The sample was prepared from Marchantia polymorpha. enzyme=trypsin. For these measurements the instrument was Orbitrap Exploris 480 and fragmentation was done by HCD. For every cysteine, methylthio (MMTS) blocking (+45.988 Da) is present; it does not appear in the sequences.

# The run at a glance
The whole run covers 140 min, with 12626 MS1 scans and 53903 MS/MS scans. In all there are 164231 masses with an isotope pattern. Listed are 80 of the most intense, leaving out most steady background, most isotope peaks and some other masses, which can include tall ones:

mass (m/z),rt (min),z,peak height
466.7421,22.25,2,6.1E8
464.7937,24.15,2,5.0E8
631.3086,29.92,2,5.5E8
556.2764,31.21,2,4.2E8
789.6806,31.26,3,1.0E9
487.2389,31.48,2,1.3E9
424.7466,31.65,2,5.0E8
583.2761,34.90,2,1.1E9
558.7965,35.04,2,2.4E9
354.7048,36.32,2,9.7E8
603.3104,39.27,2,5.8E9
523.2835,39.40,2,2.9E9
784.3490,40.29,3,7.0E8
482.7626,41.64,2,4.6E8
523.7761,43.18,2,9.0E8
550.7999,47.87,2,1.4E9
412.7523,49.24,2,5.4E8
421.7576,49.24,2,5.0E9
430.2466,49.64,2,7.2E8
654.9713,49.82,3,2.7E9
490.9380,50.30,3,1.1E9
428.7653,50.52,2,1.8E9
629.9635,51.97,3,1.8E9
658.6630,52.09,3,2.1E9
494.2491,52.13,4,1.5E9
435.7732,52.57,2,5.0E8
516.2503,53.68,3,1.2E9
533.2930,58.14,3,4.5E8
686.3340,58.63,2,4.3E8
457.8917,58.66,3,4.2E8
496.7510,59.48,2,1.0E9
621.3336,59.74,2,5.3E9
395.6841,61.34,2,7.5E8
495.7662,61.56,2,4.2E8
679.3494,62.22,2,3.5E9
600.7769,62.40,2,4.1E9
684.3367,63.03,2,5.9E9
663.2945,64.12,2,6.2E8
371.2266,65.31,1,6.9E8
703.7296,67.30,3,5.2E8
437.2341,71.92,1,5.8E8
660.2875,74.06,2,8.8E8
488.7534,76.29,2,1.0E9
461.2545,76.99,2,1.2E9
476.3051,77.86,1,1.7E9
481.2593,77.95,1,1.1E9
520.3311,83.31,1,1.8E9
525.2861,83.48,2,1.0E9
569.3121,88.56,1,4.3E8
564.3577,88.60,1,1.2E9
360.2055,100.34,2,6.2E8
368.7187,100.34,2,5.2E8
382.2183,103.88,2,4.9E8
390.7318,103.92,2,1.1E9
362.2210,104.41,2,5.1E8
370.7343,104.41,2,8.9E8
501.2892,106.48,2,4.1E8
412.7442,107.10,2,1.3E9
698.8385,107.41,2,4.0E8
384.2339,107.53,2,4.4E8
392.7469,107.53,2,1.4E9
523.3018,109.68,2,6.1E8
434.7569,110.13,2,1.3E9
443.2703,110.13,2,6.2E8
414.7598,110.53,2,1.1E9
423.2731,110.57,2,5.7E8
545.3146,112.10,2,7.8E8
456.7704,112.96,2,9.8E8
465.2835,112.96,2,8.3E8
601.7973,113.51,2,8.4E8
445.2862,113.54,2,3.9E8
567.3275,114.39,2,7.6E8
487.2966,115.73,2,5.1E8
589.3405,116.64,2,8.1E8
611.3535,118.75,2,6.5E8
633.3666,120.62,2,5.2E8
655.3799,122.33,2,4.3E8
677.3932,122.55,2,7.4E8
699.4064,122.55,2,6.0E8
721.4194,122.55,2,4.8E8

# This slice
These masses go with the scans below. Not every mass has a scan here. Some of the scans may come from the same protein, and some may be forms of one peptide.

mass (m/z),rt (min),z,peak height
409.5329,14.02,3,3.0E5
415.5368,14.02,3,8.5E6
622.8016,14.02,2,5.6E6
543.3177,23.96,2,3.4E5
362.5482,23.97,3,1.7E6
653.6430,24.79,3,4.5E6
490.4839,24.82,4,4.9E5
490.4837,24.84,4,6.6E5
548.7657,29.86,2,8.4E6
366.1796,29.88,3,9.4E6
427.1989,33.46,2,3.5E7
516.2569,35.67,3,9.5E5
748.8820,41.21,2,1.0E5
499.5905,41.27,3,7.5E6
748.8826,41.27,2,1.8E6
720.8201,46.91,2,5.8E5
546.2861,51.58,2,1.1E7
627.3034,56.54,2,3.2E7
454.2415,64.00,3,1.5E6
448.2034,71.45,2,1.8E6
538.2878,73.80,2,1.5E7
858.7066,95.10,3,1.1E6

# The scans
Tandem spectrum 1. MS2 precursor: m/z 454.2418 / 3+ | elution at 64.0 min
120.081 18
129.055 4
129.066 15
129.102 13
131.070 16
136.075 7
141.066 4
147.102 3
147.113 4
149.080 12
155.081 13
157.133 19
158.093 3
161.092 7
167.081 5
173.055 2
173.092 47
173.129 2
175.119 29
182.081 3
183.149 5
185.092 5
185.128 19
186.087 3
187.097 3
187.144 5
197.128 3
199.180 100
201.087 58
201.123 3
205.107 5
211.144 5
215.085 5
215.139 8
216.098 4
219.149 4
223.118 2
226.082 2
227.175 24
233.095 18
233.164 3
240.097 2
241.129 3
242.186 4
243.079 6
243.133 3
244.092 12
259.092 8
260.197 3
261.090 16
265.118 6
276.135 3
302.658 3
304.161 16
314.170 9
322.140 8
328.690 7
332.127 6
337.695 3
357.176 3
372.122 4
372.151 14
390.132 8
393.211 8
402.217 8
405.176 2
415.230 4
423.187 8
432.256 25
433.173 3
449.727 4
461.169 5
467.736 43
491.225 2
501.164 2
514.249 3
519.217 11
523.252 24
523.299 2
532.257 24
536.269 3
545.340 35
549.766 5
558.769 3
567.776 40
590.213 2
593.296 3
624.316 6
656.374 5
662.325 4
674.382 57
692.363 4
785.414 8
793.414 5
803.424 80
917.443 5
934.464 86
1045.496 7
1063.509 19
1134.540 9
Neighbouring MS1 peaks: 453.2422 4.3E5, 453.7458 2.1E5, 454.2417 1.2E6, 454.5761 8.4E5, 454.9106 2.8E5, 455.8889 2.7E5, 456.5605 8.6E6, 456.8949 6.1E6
Sequence: LLAEMEELKER (prob. 99%)
Source protein: Putative rRNA methyltransferase (AXG93_1774s1070, A0A176W1Q6)
Assigned peaks: 175.119 = y(1) +R, 304.161 = y(2) +E, 432.256 = y(3) +K, 545.340 = y(4) +L, 674.382 = y(5) +E, 337.695 = y(5)^2, 803.424 = y(6) +E, 402.217 = y(6)^2, 934.464 = y(7) +M, 467.736 = y(7)^2, 1063.509 = y(8) +E, 532.257 = y(8)^2, 1134.540 = y(9) +A, 567.776 = y(9)^2, 624.316 = y(10)^2 +L, 227.175 = b(2) +LL, 158.093 = y(1)-NH3, 415.230 = y(3)-NH3, 656.374 = y(5)-H2O, 328.690 = y(5)-H2O^2, 785.414 = y(6)-H2O, 393.211 = y(6)-H2O^2, 917.443 = y(7)-NH3, 1045.496 = y(8)-H2O, 523.252 = y(8)-H2O^2, 558.769 = y(9)-H2O^2, 199.180 = a(2), 157.133 = internal-LA-CO, 173.092 = internal-AE-CO, 185.128 = internal-LA, 201.087 = internal-AE, 215.139 = internal-EL-CO, 233.095 = internal-EM-CO, 242.186 = internal-LK, 243.079 = internal-EM-H2O, 243.133 = internal-EL, 259.092 = internal-EE, 261.090 = internal-EM, 314.170 = internal-LAE, 332.127 = internal-AEM, 372.122 = internal-EME-H2O, 390.132 = internal-EME, 461.169 = internal-AEME

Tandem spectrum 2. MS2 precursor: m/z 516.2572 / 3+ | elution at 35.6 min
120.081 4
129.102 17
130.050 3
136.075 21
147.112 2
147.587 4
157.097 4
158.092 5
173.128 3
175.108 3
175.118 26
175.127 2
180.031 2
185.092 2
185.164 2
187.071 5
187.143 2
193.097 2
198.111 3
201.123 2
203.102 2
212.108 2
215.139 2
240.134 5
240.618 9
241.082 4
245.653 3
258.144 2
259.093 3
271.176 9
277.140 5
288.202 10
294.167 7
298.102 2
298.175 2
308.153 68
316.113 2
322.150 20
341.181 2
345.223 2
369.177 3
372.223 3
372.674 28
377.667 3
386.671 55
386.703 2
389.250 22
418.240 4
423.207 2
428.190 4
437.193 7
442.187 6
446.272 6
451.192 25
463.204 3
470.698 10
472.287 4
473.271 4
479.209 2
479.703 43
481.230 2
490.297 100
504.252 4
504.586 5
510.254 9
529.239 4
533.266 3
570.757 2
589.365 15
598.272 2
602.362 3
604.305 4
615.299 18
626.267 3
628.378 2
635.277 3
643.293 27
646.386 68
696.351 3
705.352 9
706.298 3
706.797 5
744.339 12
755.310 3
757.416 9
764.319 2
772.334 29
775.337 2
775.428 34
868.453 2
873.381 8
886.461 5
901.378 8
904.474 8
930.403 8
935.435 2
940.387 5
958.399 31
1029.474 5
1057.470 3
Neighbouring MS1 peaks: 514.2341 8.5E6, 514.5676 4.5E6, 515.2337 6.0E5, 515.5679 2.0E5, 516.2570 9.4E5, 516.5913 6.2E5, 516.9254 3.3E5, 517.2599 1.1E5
Sequence: HREGYEEGVTTLR (prob. 99%)
Source protein: Putative rRNA methyltransferase (AXG93_1774s1070, A0A176W1Q6)
Assigned peaks: 175.118 = y(1) +R, 288.202 = y(2) +L, 389.250 = y(3) +T, 490.297 = y(4) +T, 245.653 = y(4)^2, 589.365 = y(5) +V, 646.386 = y(6) +G, 775.428 = y(7) +E, 904.474 = y(8) +E, 705.352 = y(12)^2, 294.167 = b(2) +HR, 147.587 = b(2)^2, 423.207 = b(3) +E, 212.108 = b(3)^2, 240.618 = b(4)^2 +G, 643.293 = b(5) +Y, 322.150 = b(5)^2, 772.334 = b(6) +E, 386.671 = b(6)^2, 901.378 = b(7) +E, 451.192 = b(7)^2, 958.399 = b(8) +G, 479.703 = b(8)^2, 1057.470 = b(9) +V, 529.239 = b(9)^2, 158.092 = y(1)-NH3, 271.176 = y(2)-NH3, 372.223 = y(3)-NH3, 472.287 = y(4)-H2O, 473.271 = y(4)-NH3, 628.378 = y(6)-H2O, 757.416 = y(7)-H2O, 886.461 = y(8)-H2O, 696.351 = y(12)-H2O^2, 277.140 = b(2)-NH3, 203.102 = b(3)-H2O^2, 463.204 = b(4)-NH3, 626.267 = b(5)-NH3, 755.310 = b(6)-NH3, 377.667 = b(6)-H2O^2, 442.187 = b(7)-H2O^2, 940.387 = b(8)-H2O, 470.698 = b(8)-H2O^2, 570.757 = b(10)-H2O^2, 615.299 = a(5), 744.339 = a(6), 873.381 = a(7), 930.403 = a(8), 1029.474 = a(9), 510.254 = p-H2O^3, 129.102 = internal-GV-CO, 157.097 = internal-GV, 173.128 = internal-VT-CO, 187.071 = internal-EG, 187.143 = internal-TL-CO, 201.123 = internal-VT, 215.139 = internal-TL, 240.134 = internal-GVT-H2O, 241.082 = internal-EE-H2O, 258.144 = internal-GVT, 259.093 = internal-EE, 298.102 = internal-EEG-H2O, 316.113 = internal-EEG, 136.075 = imm. Y

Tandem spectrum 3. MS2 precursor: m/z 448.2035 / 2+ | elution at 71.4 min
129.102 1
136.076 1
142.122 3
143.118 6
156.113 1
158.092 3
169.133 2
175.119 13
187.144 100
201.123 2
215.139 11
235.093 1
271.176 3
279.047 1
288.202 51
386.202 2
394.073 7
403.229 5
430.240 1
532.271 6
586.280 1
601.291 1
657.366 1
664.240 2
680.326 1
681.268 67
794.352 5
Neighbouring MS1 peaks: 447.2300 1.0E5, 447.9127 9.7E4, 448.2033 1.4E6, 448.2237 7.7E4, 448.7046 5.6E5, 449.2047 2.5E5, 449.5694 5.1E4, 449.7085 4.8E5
Sequence: TLCEDLR (prob. 99%)
Source protein: Putative rRNA methyltransferase (AXG93_1774s1070, A0A176W1Q6)
Assigned peaks: 175.119 = y(1) +R, 288.202 = y(2) +L, 403.229 = y(3) +D, 532.271 = y(4) +E, 681.268 = y(5) +C, 794.352 = y(6) +L, 215.139 = b(2) +TL, 158.092 = y(1)-NH3, 271.176 = y(2)-NH3, 386.202 = y(3)-NH3, 664.240 = y(5)-NH3, 187.144 = a(2), 279.047 = internal-CE, 394.073 = internal-CED

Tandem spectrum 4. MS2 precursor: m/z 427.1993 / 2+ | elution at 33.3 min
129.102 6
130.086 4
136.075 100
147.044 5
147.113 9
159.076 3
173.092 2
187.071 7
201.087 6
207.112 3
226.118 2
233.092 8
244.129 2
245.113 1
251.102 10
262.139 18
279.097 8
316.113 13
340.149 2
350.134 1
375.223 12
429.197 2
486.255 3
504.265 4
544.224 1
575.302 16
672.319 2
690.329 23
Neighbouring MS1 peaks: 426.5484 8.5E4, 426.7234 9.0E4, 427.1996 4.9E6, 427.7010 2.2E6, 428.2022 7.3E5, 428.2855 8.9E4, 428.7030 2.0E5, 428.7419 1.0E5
Sequence: YDAELDK (prob. 99%)
Source protein: Putative rRNA methyltransferase (AXG93_1774s1070, A0A176W1Q6)
Assigned peaks: 147.113 = y(1) +K, 262.139 = y(2) +D, 375.223 = y(3) +L, 504.265 = y(4) +E, 575.302 = y(5) +A, 690.329 = y(6) +D, 279.097 = b(2) +YD, 350.134 = b(3) +A, 129.102 = y(1)-H2O, 130.086 = y(1)-NH3, 244.129 = y(2)-H2O, 245.113 = y(2)-NH3, 486.255 = y(4)-H2O, 672.319 = y(6)-H2O, 251.102 = a(2), 159.076 = internal-DA-CO, 173.092 = internal-AE-CO, 187.071 = internal-DA, 201.087 = internal-AE, 316.113 = internal-DAE, 429.197 = internal-DAEL, 136.075 = imm. Y

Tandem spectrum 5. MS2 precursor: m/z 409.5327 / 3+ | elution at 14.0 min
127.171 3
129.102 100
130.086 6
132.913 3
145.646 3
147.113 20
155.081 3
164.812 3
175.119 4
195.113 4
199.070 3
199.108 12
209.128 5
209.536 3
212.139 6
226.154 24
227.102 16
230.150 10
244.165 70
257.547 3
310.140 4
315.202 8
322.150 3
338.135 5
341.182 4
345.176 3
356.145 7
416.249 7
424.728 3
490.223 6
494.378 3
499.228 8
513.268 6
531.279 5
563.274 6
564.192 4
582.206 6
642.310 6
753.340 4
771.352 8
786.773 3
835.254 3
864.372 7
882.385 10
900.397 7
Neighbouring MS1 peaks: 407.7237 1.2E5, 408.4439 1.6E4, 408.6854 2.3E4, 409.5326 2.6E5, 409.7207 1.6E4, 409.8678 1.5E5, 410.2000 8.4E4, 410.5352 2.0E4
Sequence: TKPEEE[-18.0106]DTAPK (prob. 55%); else TKPEE[-18.0106]EDTAPK (prob. 25%); else TKPEEED[-18.0106]TAPK (prob. 10%)
Source protein: Putative rRNA methyltransferase (AXG93_1774s1070, A0A176W1Q6)
Assigned peaks under the best match: 147.113 = y(1) +K, 244.165 = y(2) +P, 315.202 = y(3) +A, 416.249 = y(4) +T, 531.279 = y(5) +D, 642.310 = y(6) +E[-18.0106], 771.352 = y(7) +E, 900.397 = y(8) +E, 499.228 = y(9)^2 +P, 563.274 = y(10)^2 +K, 230.150 = b(2) +TK, 129.102 = y(1)-H2O, 130.086 = y(1)-NH3, 226.154 = y(2)-H2O, 513.268 = y(5)-H2O, 753.340 = y(7)-H2O, 882.385 = y(8)-H2O, 490.223 = y(9)-H2O^2, 212.139 = b(2)-H2O, 199.108 = internal-PE-CO, 227.102 = internal-PE, 338.135 = internal-PEE-H2O, 356.145 = internal-PEE, 582.206 = internal-PEEE[-18.0106]D

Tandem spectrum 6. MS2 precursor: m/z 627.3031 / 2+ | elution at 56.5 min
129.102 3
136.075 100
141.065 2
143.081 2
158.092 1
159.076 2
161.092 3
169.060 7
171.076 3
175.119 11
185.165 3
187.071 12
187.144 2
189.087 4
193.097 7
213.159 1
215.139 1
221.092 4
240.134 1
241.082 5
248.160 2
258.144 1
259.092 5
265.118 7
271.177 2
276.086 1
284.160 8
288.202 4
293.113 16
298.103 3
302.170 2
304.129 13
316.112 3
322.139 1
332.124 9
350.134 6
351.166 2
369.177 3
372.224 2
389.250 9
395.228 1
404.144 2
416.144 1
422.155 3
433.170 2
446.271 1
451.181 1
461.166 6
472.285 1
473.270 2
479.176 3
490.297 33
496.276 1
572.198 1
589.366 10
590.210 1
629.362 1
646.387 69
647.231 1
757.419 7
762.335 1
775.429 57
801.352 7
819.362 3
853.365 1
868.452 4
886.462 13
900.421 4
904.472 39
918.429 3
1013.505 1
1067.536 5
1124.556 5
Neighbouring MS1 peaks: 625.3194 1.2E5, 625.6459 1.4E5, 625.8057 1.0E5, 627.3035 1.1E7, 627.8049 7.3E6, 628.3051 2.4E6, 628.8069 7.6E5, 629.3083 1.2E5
Relative to scan 2, this peptide measures about 293.16 Da lighter. The peaks in common include scan 2's y(1), y(2), y(3), y(4), y(5), y(6), y(7) and y(8). Moved by the same mass: scan 2's b(5) to 350.134 (b(3) here), b(6) to 479.176 (b(4) here).
Sequence: EGYEEGVTTLR (prob. 99%)
Source protein: Putative rRNA methyltransferase (AXG93_1774s1070, A0A176W1Q6)
Assigned peaks: 175.119 = y(1) +R, 288.202 = y(2) +L, 389.250 = y(3) +T, 490.297 = y(4) +T, 589.366 = y(5) +V, 646.387 = y(6) +G, 775.429 = y(7) +E, 904.472 = y(8) +E, 1067.536 = y(9) +Y, 1124.556 = y(10) +G, 187.071 = b(2) +EG, 350.134 = b(3) +Y, 479.176 = b(4) +E, 158.092 = y(1)-NH3, 271.177 = y(2)-NH3, 372.224 = y(3)-NH3, 472.285 = y(4)-H2O, 473.270 = y(4)-NH3, 629.362 = y(6)-NH3, 757.419 = y(7)-H2O, 886.462 = y(8)-H2O, 169.060 = b(2)-H2O, 332.124 = b(3)-H2O, 461.166 = b(4)-H2O, 590.210 = b(5)-H2O, 647.231 = b(6)-H2O, 159.076 = a(2), 322.139 = a(3), 451.181 = a(4), 187.144 = internal-TL-CO, 193.097 = internal-GY-CO, 215.139 = internal-TL, 221.092 = internal-GY, 240.134 = internal-GVT-H2O, 241.082 = internal-EE-H2O, 258.144 = internal-GVT, 259.092 = internal-EE, 265.118 = internal-YE-CO, 284.160 = internal-VTT-H2O, 293.113 = internal-YE, 298.103 = internal-EEG-H2O, 302.170 = internal-VTT, 316.112 = internal-EEG, 404.144 = internal-YEE-H2O, 422.155 = internal-YEE, 136.075 = imm. Y

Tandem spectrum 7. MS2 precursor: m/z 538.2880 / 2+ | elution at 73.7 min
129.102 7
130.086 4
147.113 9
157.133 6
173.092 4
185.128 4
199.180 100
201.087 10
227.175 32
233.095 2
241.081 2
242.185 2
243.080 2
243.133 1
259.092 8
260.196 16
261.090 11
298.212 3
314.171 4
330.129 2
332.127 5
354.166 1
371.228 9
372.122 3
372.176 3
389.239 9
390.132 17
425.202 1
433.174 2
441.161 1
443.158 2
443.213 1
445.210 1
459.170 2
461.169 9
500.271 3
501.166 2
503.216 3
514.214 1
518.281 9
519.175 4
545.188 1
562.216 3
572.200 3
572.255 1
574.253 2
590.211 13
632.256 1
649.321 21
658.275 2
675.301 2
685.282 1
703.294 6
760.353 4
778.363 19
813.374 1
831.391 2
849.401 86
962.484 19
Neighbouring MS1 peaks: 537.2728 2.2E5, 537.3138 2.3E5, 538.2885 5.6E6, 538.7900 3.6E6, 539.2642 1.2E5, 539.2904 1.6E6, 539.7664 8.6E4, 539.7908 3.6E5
Relative to scan 1, the neutral mass is about 285.14 Da lighter. The peaks in common include scan 1's b(2). Shifted by that mass: that scan's y(3) to 147.113 (y(1) here), y(4) to 260.196 (y(2) here), y(5) to 389.239 (y(3) here), y(6) to 518.281 (y(4) here), y(7) to 649.321 (y(5) here).
Sequence: LLAEMEELK (prob. 99%)
Source protein: Putative rRNA methyltransferase (AXG93_1774s1070, A0A176W1Q6)
Assigned peaks: 147.113 = y(1) +K, 260.196 = y(2) +L, 389.239 = y(3) +E, 518.281 = y(4) +E, 649.321 = y(5) +M, 778.363 = y(6) +E, 849.401 = y(7) +A, 425.202 = y(7)^2, 962.484 = y(8) +L, 227.175 = b(2) +LL, 298.212 = b(3) +A, 129.102 = y(1)-H2O, 130.086 = y(1)-NH3, 242.185 = y(2)-H2O, 371.228 = y(3)-H2O, 500.271 = y(4)-H2O, 760.353 = y(6)-H2O, 831.391 = y(7)-H2O, 199.180 = a(2), 157.133 = internal-LA-CO, 173.092 = internal-AE-CO, 185.128 = internal-LA, 201.087 = internal-AE, 233.095 = internal-EM-CO, 241.081 = internal-EE-H2O, 243.080 = internal-EM-H2O, 243.133 = internal-EL, 259.092 = internal-EE, 261.090 = internal-EM, 314.171 = internal-LAE, 332.127 = internal-AEM, 354.166 = internal-EEL-H2O, 372.122 = internal-EME-H2O, 372.176 = internal-EEL, 390.132 = internal-EME, 445.210 = internal-LAEM, 461.169 = internal-AEME, 503.216 = internal-MEEL, 519.175 = internal-EMEE

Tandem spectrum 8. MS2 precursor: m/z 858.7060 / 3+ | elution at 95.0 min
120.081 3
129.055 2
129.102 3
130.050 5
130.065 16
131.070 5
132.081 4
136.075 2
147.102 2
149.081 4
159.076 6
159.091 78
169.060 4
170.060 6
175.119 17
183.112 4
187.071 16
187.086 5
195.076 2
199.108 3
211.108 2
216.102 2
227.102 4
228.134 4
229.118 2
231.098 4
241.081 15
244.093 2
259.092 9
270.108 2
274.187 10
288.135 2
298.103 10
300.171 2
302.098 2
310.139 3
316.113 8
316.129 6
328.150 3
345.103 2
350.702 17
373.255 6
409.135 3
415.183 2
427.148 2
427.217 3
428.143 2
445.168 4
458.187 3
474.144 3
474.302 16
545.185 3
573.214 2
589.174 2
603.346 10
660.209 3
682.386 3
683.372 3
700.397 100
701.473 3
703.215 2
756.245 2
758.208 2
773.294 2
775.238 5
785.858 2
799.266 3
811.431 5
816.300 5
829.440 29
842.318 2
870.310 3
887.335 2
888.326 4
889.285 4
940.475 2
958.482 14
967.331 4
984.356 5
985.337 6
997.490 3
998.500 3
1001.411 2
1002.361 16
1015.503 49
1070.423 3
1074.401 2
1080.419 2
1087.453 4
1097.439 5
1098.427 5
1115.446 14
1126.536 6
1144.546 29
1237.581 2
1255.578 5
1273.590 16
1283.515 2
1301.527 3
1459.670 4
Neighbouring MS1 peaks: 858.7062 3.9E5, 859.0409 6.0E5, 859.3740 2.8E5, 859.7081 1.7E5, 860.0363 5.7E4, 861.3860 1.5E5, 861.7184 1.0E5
Sequence: LNN[+0.9840]DDQDADLWEEGEEPETVVR (prob. 75%); else LN[+0.9840]NDDQDADLWEEGEEPETVVR (prob. 20%)
Source protein: Putative rRNA methyltransferase (AXG93_1774s1070, A0A176W1Q6)
Assigned peaks under the best match: 175.119 = y(1) +R, 274.187 = y(2) +V, 373.255 = y(3) +V, 474.302 = y(4) +T, 603.346 = y(5) +E, 700.397 = y(6) +P, 350.702 = y(6)^2, 829.440 = y(7) +E, 958.482 = y(8) +E, 1015.503 = y(9) +G, 1144.546 = y(10) +E, 1273.590 = y(11) +E, 1459.670 = y(12) +W, 228.134 = b(2) +LN, 458.187 = b(4) +N[+0.9840]D, 573.214 = b(5) +D, 816.300 = b(7) +QD, 887.335 = b(8) +A, 1002.361 = b(9) +D, 1115.446 = b(10) +L, 1301.527 = b(11) +W, 682.386 = y(6)-H2O, 683.372 = y(6)-NH3, 811.431 = y(7)-H2O, 940.475 = y(8)-H2O, 997.490 = y(9)-H2O, 1126.536 = y(10)-H2O, 1255.578 = y(11)-H2O, 211.108 = b(2)-NH3, 799.266 = b(7)-NH3, 870.310 = b(8)-NH3, 984.356 = b(9)-H2O, 985.337 = b(9)-NH3, 1097.439 = b(10)-H2O, 1098.427 = b(10)-NH3, 1283.515 = b(11)-H2O, 1087.453 = a(10), 159.076 = internal-DA-CO, 187.071 = internal-DA, 199.108 = internal-EP-CO, 227.102 = internal-EP, 229.118 = internal-DL, 231.098 = internal-ET, 241.081 = internal-EE-H2O, 244.093 = internal-DQ, 259.092 = internal-EE, 288.135 = internal-WE-CO, 298.103 = internal-EEG-H2O, 300.171 = internal-LW, 302.098 = internal-DAD, 310.139 = internal-PET-H2O, 316.113 = internal-EEG, 316.129 = internal-WE, 328.150 = internal-PET, 345.103 = internal-NN[+0.9840]D, 415.183 = internal-DADL, 427.217 = internal-PETV, 445.168 = internal-WEE, 474.144 = internal-N[+0.9840]DDQ, 159.091 = imm. W, 998.500 = y(9)-H2O isotope

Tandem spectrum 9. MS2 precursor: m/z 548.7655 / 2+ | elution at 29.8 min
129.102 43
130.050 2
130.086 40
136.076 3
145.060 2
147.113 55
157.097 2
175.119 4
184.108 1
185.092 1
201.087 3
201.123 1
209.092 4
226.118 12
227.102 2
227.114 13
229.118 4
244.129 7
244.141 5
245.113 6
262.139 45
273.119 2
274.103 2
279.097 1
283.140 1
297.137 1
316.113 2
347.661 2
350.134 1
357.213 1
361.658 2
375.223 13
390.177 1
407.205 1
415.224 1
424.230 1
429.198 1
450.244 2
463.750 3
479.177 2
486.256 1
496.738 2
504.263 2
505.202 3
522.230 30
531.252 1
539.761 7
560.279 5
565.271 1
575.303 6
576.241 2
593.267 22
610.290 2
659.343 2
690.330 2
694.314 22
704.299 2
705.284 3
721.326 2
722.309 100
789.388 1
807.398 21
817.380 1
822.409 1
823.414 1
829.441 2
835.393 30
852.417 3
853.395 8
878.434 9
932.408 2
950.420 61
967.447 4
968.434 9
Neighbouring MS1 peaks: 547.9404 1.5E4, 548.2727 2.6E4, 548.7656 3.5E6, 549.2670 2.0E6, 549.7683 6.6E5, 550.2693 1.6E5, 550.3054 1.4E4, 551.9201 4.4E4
Compared with scan 4, this peptide measures about 243.13 Da heavier. Shared peaks include that scan's y(1), y(2), y(3), y(4), y(5) and y(6). Shifted by that mass: scan 4's b(2) to 522.230 (b(4) here), b(3) to 593.267 (b(5) here).
Sequence: SRYDAELDK (prob. 99%)
Source protein: Putative rRNA methyltransferase (AXG93_1774s1070, A0A176W1Q6)
Assigned peaks: 147.113 = y(1) +K, 262.139 = y(2) +D, 375.223 = y(3) +L, 504.263 = y(4) +E, 575.303 = y(5) +A, 690.330 = y(6) +D, 853.395 = y(7) +Y, 244.141 = b(2) +SR, 407.205 = b(3) +Y, 522.230 = b(4) +D, 593.267 = b(5) +A, 297.137 = b(5)^2, 722.309 = b(6) +E, 361.658 = b(6)^2, 835.393 = b(7) +L, 950.420 = b(8) +D, 129.102 = y(1)-H2O, 130.086 = y(1)-NH3, 244.129 = y(2)-H2O, 245.113 = y(2)-NH3, 357.213 = y(3)-H2O, 486.256 = y(4)-H2O, 496.738 = y(8)-NH3^2, 227.114 = b(2)-NH3, 390.177 = b(3)-NH3, 505.202 = b(4)-NH3, 576.241 = b(5)-NH3, 704.299 = b(6)-H2O, 705.284 = b(6)-NH3, 817.380 = b(7)-H2O, 932.408 = b(8)-H2O, 565.271 = a(5), 694.314 = a(6), 807.398 = a(7), 539.761 = p-H2O^2, 201.087 = internal-AE, 201.123 = internal-LD-CO, 229.118 = internal-LD, 279.097 = internal-YD, 316.113 = internal-DAE, 350.134 = internal-YDA, 429.198 = internal-DAEL, 479.177 = internal-YDAE, 136.076 = imm. Y

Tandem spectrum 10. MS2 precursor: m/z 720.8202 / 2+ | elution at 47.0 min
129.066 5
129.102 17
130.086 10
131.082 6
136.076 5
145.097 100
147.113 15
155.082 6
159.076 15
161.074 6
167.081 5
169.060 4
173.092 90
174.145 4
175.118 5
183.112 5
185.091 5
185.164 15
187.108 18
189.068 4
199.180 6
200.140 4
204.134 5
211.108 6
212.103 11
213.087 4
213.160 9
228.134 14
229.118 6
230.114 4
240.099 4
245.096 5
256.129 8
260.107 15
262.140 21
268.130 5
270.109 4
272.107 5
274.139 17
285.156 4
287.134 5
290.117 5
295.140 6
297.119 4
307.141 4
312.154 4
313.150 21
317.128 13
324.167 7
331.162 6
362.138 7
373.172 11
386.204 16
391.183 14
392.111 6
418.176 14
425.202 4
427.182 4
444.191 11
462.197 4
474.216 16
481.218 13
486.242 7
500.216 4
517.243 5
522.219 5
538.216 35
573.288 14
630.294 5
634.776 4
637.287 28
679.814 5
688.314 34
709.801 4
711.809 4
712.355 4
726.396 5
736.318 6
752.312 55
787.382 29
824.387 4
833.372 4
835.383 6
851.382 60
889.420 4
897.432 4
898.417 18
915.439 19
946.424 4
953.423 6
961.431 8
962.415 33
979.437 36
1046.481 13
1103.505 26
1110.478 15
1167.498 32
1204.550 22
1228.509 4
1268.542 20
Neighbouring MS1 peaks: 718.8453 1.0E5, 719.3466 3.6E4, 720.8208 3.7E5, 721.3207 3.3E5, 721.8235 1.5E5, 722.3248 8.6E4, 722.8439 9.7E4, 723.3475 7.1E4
Sequence: TATGMQVDVM[+15.9949]EDK (prob. 99%)
Source protein: Putative rRNA methyltransferase (AXG93_1774s1070, A0A176W1Q6)
Assigned peaks: 147.113 = y(1) +K, 262.140 = y(2) +D, 391.183 = y(3) +E, 538.216 = y(4) +M[+15.9949], 637.287 = y(5) +V, 752.312 = y(6) +D, 851.382 = y(7) +V, 979.437 = y(8) +Q, 1110.478 = y(9) +M, 1167.498 = y(10) +G, 1268.542 = y(11) +T, 634.776 = y(11)^2, 173.092 = b(2) +TA, 274.139 = b(3) +T, 331.162 = b(4) +G, 462.197 = b(5) +M, 129.102 = y(1)-H2O, 130.086 = y(1)-NH3, 373.172 = y(3)-H2O, 474.216 = y(4)-CH4SO, 573.288 = y(5)-CH4SO, 688.314 = y(6)-CH4SO, 787.382 = y(7)-CH4SO, 833.372 = y(7)-H2O, 915.439 = y(8)-CH4SO, 961.431 = y(8)-H2O, 962.415 = y(8)-NH3, 481.218 = y(8)-H2O^2, 1046.481 = y(9)-CH4SO, 1103.505 = y(10)-CH4SO, 1204.550 = y(11)-CH4SO, 155.082 = b(2)-H2O, 256.129 = b(3)-H2O, 313.150 = b(4)-H2O, 444.191 = b(5)-H2O, 145.097 = a(2), 711.809 = p-H2O^2, 131.082 = internal-TG-CO, 159.076 = internal-TG, 161.074 = internal-GM-CO, 189.068 = internal-GM, 200.140 = internal-QV-CO, 212.103 = internal-ATG-H2O, 228.134 = internal-QV, 230.114 = internal-ATG, 260.107 = internal-MQ, 272.107 = internal-TGM-H2O, 290.117 = internal-TGM, 317.128 = internal-GMQ, 362.138 = internal-DVM[+15.9949], 392.111 = internal-M[+15.9949]ED, 418.176 = internal-TGMQ

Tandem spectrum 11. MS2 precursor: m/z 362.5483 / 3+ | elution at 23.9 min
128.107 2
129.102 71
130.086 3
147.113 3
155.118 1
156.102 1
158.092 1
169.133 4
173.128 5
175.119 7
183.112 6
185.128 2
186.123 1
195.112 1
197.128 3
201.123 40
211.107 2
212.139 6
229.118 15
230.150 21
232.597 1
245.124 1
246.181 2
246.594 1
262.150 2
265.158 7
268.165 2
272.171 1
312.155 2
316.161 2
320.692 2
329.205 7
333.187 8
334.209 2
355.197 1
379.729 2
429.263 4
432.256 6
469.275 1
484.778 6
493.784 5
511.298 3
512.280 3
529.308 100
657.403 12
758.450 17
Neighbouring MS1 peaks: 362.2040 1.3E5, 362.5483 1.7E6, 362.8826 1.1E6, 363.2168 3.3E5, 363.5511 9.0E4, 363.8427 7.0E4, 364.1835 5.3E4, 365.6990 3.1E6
Sequence: VEVTKPVASR (prob. 99%)
Source protein: Putative rRNA methyltransferase (AXG93_1774s1070, A0A176W1Q6)
Assigned peaks: 175.119 = y(1) +R, 262.150 = y(2) +S, 333.187 = y(3) +A, 432.256 = y(4) +V, 529.308 = y(5) +P, 265.158 = y(5)^2, 657.403 = y(6) +K, 329.205 = y(6)^2, 758.450 = y(7) +T, 379.729 = y(7)^2, 429.263 = y(8)^2 +V, 493.784 = y(9)^2 +E, 229.118 = b(2) +VE, 158.092 = y(1)-NH3, 245.124 = y(2)-NH3, 316.161 = y(3)-NH3, 511.298 = y(5)-H2O, 512.280 = y(5)-NH3, 320.692 = y(6)-NH3^2, 484.778 = y(9)-H2O^2, 211.107 = b(2)-H2O, 201.123 = a(2), 169.133 = internal-PV-CO, 197.128 = internal-PV, 212.139 = internal-TK-H2O, 230.150 = internal-TK, 268.165 = internal-PVA, 355.197 = internal-PVAS

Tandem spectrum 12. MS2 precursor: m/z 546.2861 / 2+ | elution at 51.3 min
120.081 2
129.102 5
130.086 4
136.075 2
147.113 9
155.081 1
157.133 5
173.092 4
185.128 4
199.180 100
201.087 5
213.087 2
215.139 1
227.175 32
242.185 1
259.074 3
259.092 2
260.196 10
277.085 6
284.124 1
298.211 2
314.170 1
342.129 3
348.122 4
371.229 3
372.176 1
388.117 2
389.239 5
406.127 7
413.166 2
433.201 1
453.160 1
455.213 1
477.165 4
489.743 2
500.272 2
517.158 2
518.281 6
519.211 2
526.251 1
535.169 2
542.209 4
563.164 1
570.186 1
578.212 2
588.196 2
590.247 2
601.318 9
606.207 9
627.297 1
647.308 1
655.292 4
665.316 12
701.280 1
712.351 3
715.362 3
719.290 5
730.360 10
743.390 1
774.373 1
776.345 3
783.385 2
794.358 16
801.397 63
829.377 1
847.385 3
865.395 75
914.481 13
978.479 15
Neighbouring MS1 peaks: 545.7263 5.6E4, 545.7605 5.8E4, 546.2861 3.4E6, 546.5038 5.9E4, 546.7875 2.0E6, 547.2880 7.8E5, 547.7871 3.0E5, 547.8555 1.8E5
Against scan 7, this peptide measures about 16.00 Da heavier. Shared peaks include scan 7's b(2), b(3), y(1), y(2), y(3) and y(4). Shifted by that mass, divided by the ion's charge: scan 7's y(5) to 665.316, y(6) to 794.358, y(7) to 865.395, y(7)^2 to 433.201, y(8) to 978.479.
Sequence: LLAEM[+15.9949]EELK (prob. 99%)
Source protein: Putative rRNA methyltransferase (AXG93_1774s1070, A0A176W1Q6)
Assigned peaks: 147.113 = y(1) +K, 260.196 = y(2) +L, 389.239 = y(3) +E, 518.281 = y(4) +E, 665.316 = y(5) +M[+15.9949], 794.358 = y(6) +E, 865.395 = y(7) +A, 433.201 = y(7)^2, 978.479 = y(8) +L, 489.743 = y(8)^2, 227.175 = b(2) +LL, 298.211 = b(3) +A, 129.102 = y(1)-H2O, 130.086 = y(1)-NH3, 242.185 = y(2)-H2O, 371.229 = y(3)-H2O, 500.272 = y(4)-H2O, 601.318 = y(5)-CH4SO, 647.308 = y(5)-H2O, 730.360 = y(6)-CH4SO, 776.345 = y(6)-H2O, 801.397 = y(7)-CH4SO, 847.385 = y(7)-H2O, 914.481 = y(8)-CH4SO, 199.180 = a(2), 157.133 = internal-LA-CO, 173.092 = internal-AE-CO, 185.128 = internal-LA, 201.087 = internal-AE, 259.074 = internal-EM[+15.9949]-H2O, 259.092 = internal-EE, 277.085 = internal-EM[+15.9949], 314.170 = internal-LAE, 348.122 = internal-AEM[+15.9949], 372.176 = internal-EEL, 388.117 = internal-EM[+15.9949]E-H2O, 406.127 = internal-EM[+15.9949]E, 477.165 = internal-AEM[+15.9949]E, 519.211 = internal-M[+15.9949]EEL, 535.169 = internal-EM[+15.9949]EE

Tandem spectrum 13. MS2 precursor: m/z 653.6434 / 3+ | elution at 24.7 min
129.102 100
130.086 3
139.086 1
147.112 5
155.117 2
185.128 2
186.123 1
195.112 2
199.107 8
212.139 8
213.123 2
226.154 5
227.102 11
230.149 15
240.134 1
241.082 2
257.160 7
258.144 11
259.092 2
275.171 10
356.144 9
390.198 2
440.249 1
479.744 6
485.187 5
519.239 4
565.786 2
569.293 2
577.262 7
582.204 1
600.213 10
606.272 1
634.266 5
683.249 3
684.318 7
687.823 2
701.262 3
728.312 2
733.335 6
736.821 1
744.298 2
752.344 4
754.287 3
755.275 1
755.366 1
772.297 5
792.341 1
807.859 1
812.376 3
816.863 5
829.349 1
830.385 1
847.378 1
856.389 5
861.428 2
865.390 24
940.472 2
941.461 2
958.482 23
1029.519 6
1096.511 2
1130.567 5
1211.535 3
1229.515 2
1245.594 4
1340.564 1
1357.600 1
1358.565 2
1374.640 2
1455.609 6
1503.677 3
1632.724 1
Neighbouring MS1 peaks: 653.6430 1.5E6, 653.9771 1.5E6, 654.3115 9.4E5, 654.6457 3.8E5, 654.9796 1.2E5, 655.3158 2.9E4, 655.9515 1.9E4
Sequence: TKPEEEDTAPKVDEDQK (prob. 99%)
Source protein: Putative rRNA methyltransferase (AXG93_1774s1070, A0A176W1Q6)
Assigned peaks: 147.112 = y(1) +K, 275.171 = y(2) +Q, 390.198 = y(3) +D, 519.239 = y(4) +E, 634.266 = y(5) +D, 733.335 = y(6) +V, 861.428 = y(7) +K, 958.482 = y(8) +P, 479.744 = y(8)^2, 1029.519 = y(9) +A, 1130.567 = y(10) +T, 565.786 = y(10)^2, 1245.594 = y(11) +D, 1374.640 = y(12) +E, 687.823 = y(12)^2, 1503.677 = y(13) +E, 752.344 = y(13)^2, 1632.724 = y(14) +E, 816.863 = y(14)^2, 865.390 = y(15)^2 +P, 577.262 = y(15)^3, 230.149 = b(2) +TK, 829.349 = b(7), 129.102 = y(1)-H2O, 130.086 = y(1)-NH3, 257.160 = y(2)-H2O, 258.144 = y(2)-NH3, 940.472 = y(8)-H2O, 941.461 = y(8)-NH3, 1357.600 = y(12)-NH3, 807.859 = y(14)-H2O^2, 856.389 = y(15)-H2O^2, 212.139 = b(2)-H2O, 213.123 = b(2)-NH3, 199.107 = internal-PE-CO, 226.154 = internal-KP, 227.102 = internal-PE, 241.082 = internal-EE-H2O, 259.092 = internal-EE, 356.144 = internal-PEE, 440.249 = internal-PKVD, 485.187 = internal-PEEE, 569.293 = internal-PKVDE, 600.213 = internal-PEEED, 684.318 = internal-PKVDED, 701.262 = internal-PEEEDT

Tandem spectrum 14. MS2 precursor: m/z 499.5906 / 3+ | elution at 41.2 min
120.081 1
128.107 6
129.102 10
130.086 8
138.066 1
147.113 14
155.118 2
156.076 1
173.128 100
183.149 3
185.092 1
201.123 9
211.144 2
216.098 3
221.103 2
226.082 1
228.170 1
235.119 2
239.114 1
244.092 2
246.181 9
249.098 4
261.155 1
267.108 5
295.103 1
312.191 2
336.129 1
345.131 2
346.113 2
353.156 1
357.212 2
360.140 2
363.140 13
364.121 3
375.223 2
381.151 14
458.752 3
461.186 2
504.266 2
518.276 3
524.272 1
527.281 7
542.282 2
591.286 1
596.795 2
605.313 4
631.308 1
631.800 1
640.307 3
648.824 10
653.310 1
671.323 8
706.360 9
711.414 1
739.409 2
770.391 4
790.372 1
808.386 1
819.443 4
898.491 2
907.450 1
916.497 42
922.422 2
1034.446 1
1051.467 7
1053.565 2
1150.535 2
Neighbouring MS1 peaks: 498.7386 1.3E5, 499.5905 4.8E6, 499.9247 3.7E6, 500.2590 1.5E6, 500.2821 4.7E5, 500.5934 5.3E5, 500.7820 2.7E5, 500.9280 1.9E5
Sequence: SINEHPLTTEEVK (prob. 99%)
Source protein: Putative rRNA methyltransferase (AXG93_1774s1070, A0A176W1Q6)
Assigned peaks: 147.113 = y(1) +K, 246.181 = y(2) +V, 375.223 = y(3) +E, 504.266 = y(4) +E, 605.313 = y(5) +T, 706.360 = y(6) +T, 819.443 = y(7) +L, 916.497 = y(8) +P, 458.752 = y(8)^2, 1053.565 = y(9) +H, 527.281 = y(9)^2, 648.824 = y(11)^2 +NE, 201.123 = b(2) +SI, 129.102 = y(1)-H2O, 130.086 = y(1)-NH3, 228.170 = y(2)-H2O, 357.212 = y(3)-H2O, 898.491 = y(8)-H2O, 518.276 = y(9)-H2O^2, 640.307 = y(11)-NH3^2, 173.128 = a(2), 183.149 = internal-PL-CO, 211.144 = internal-PL, 216.098 = internal-NE-CO, 226.082 = internal-NE-H2O, 235.119 = internal-HP, 239.114 = internal-EH-CO, 244.092 = internal-NE, 249.098 = internal-EH-H2O, 267.108 = internal-EH, 312.191 = internal-PLT, 360.140 = internal-TEE, 363.140 = internal-NEH-H2O, 381.151 = internal-NEH, 461.186 = internal-TTEE, 542.282 = internal-PLTTE, 671.323 = internal-PLTTEE

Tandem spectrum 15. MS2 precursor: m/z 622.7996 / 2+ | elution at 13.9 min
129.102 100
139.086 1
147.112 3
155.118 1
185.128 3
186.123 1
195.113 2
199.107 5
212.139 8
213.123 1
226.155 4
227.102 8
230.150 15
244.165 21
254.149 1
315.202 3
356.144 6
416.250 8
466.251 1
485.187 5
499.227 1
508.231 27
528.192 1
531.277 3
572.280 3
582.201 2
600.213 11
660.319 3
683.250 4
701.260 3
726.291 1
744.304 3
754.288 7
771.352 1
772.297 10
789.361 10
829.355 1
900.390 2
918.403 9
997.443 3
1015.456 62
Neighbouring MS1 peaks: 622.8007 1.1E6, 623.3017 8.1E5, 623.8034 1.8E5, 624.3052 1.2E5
Relative to scan 13, the neutral mass is about 714.32 Da lighter. The peaks in common include that scan's b(2), b(7) and y(1). Moved by the same mass: scan 13's y(8) to 244.165 (y(2) here), y(9) to 315.202 (y(3) here), y(10) to 416.250 (y(4) here), y(11) to 531.277 (y(5) here), y(12) to 660.319 (y(6) here).
Sequence: TKPEEEDTAPK (prob. 99%)
Source protein: Putative rRNA methyltransferase (AXG93_1774s1070, A0A176W1Q6)
Assigned peaks: 147.112 = y(1) +K, 244.165 = y(2) +P, 315.202 = y(3) +A, 416.250 = y(4) +T, 531.277 = y(5) +D, 660.319 = y(6) +E, 789.361 = y(7) +E, 918.403 = y(8) +E, 1015.456 = y(9) +P, 508.231 = y(9)^2, 572.280 = y(10)^2 +K, 230.150 = b(2) +TK, 829.355 = b(7), 129.102 = y(1)-H2O, 226.155 = y(2)-H2O, 771.352 = y(7)-H2O, 900.390 = y(8)-H2O, 997.443 = y(9)-H2O, 499.227 = y(9)-H2O^2, 212.139 = b(2)-H2O, 213.123 = b(2)-NH3, 199.107 = internal-PE-CO, 227.102 = internal-PE, 356.144 = internal-PEE, 485.187 = internal-PEEE, 600.213 = internal-PEEED, 701.260 = internal-PEEEDT

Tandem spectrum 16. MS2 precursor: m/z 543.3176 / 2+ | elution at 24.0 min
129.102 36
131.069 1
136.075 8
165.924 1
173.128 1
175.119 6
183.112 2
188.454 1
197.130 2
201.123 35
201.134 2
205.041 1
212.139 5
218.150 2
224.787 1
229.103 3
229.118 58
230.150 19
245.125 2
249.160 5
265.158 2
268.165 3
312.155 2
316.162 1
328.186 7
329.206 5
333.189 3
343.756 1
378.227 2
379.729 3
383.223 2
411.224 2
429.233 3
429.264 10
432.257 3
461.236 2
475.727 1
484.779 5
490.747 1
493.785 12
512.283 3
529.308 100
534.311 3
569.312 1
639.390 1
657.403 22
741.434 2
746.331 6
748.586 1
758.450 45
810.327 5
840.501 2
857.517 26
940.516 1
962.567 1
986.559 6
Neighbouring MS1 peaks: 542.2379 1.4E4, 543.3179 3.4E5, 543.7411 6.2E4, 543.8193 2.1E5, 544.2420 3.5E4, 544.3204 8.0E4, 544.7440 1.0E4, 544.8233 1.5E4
Same neutral mass as scan 11, at another charge and at about the same time. Recurring here: that scan's y(5), y(5)^2, y(6), y(6)^2, y(7), y(7)^2, y(8)^2 and y(9)^2.
Sequence: VEVTKPVASR (prob. 99%)
Source protein: Putative rRNA methyltransferase (AXG93_1774s1070, A0A176W1Q6)
Assigned peaks: 175.119 = y(1) +R, 333.189 = y(3) +AS, 432.257 = y(4) +V, 529.308 = y(5) +P, 265.158 = y(5)^2, 657.403 = y(6) +K, 329.206 = y(6)^2, 758.450 = y(7) +T, 379.729 = y(7)^2, 857.517 = y(8) +V, 429.264 = y(8)^2, 986.559 = y(9) +E, 493.785 = y(9)^2, 229.118 = b(2) +VE, 328.186 = b(3) +V, 429.233 = b(4) +T, 245.125 = y(2)-NH3, 316.162 = y(3)-NH3, 512.283 = y(5)-NH3, 639.390 = y(6)-H2O, 484.779 = y(9)-H2O^2, 411.224 = b(4)-H2O, 201.123 = a(2), 534.311 = p-H2O^2, 197.130 = internal-PV, 212.139 = internal-TK-H2O, 230.150 = internal-TK, 268.165 = internal-PVA

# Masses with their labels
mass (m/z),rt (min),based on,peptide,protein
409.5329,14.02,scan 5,TKPEEE[-18.0106]DTAPK (site uncertain),Putative rRNA methyltransferase (A0A176W1Q6)
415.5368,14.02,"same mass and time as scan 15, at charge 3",TKPEEEDTAPK,Putative rRNA methyltransferase (A0A176W1Q6)
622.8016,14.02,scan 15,TKPEEEDTAPK,Putative rRNA methyltransferase (A0A176W1Q6)
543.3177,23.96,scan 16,VEVTKPVASR,Putative rRNA methyltransferase (A0A176W1Q6)
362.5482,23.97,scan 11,VEVTKPVASR,Putative rRNA methyltransferase (A0A176W1Q6)
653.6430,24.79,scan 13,TKPEEEDTAPKVDEDQK,Putative rRNA methyltransferase (A0A176W1Q6)
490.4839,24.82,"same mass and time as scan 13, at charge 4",TKPEEEDTAPKVDEDQK,Putative rRNA methyltransferase (A0A176W1Q6)
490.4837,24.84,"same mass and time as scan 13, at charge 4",TKPEEEDTAPKVDEDQK,Putative rRNA methyltransferase (A0A176W1Q6)
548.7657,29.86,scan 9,SRYDAELDK,Putative rRNA methyltransferase (A0A176W1Q6)
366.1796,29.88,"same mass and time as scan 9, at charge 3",SRYDAELDK,Putative rRNA methyltransferase (A0A176W1Q6)
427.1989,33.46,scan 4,YDAELDK,Putative rRNA methyltransferase (A0A176W1Q6)
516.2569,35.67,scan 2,HREGYEEGVTTLR,Putative rRNA methyltransferase (A0A176W1Q6)
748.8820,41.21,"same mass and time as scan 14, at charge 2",SINEHPLTTEEVK,Putative rRNA methyltransferase (A0A176W1Q6)
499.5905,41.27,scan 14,SINEHPLTTEEVK,Putative rRNA methyltransferase (A0A176W1Q6)
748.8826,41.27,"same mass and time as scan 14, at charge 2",SINEHPLTTEEVK,Putative rRNA methyltransferase (A0A176W1Q6)
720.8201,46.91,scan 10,TATGMQVDVM[+15.9949]EDK,Putative rRNA methyltransferase (A0A176W1Q6)
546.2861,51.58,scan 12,LLAEM[+15.9949]EELK,Putative rRNA methyltransferase (A0A176W1Q6)
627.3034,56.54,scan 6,EGYEEGVTTLR,Putative rRNA methyltransferase (A0A176W1Q6)
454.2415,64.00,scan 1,LLAEMEELKER,Putative rRNA methyltransferase (A0A176W1Q6)
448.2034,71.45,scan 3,TLCEDLR,Putative rRNA methyltransferase (A0A176W1Q6)
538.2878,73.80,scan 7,LLAEMEELK,Putative rRNA methyltransferase (A0A176W1Q6)
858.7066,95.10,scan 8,LNN[+0.9840]DDQDADLWEEGEEPETVVR (site uncertain),Putative rRNA methyltransferase (A0A176W1Q6)

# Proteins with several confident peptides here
- Scans 1, 2, 3, 4, 5, 6, 7, 8, 9, 10, 11, 12, 13, 14, 15 and 16: 13 peptides of Putative rRNA methyltransferase (AXG93_1774s1070, A0A176W1Q6). These scans cover residues 206-215, 266-278, 311-330, 361-388, 411-423, 487-495 and 520-541 of its 866 residues.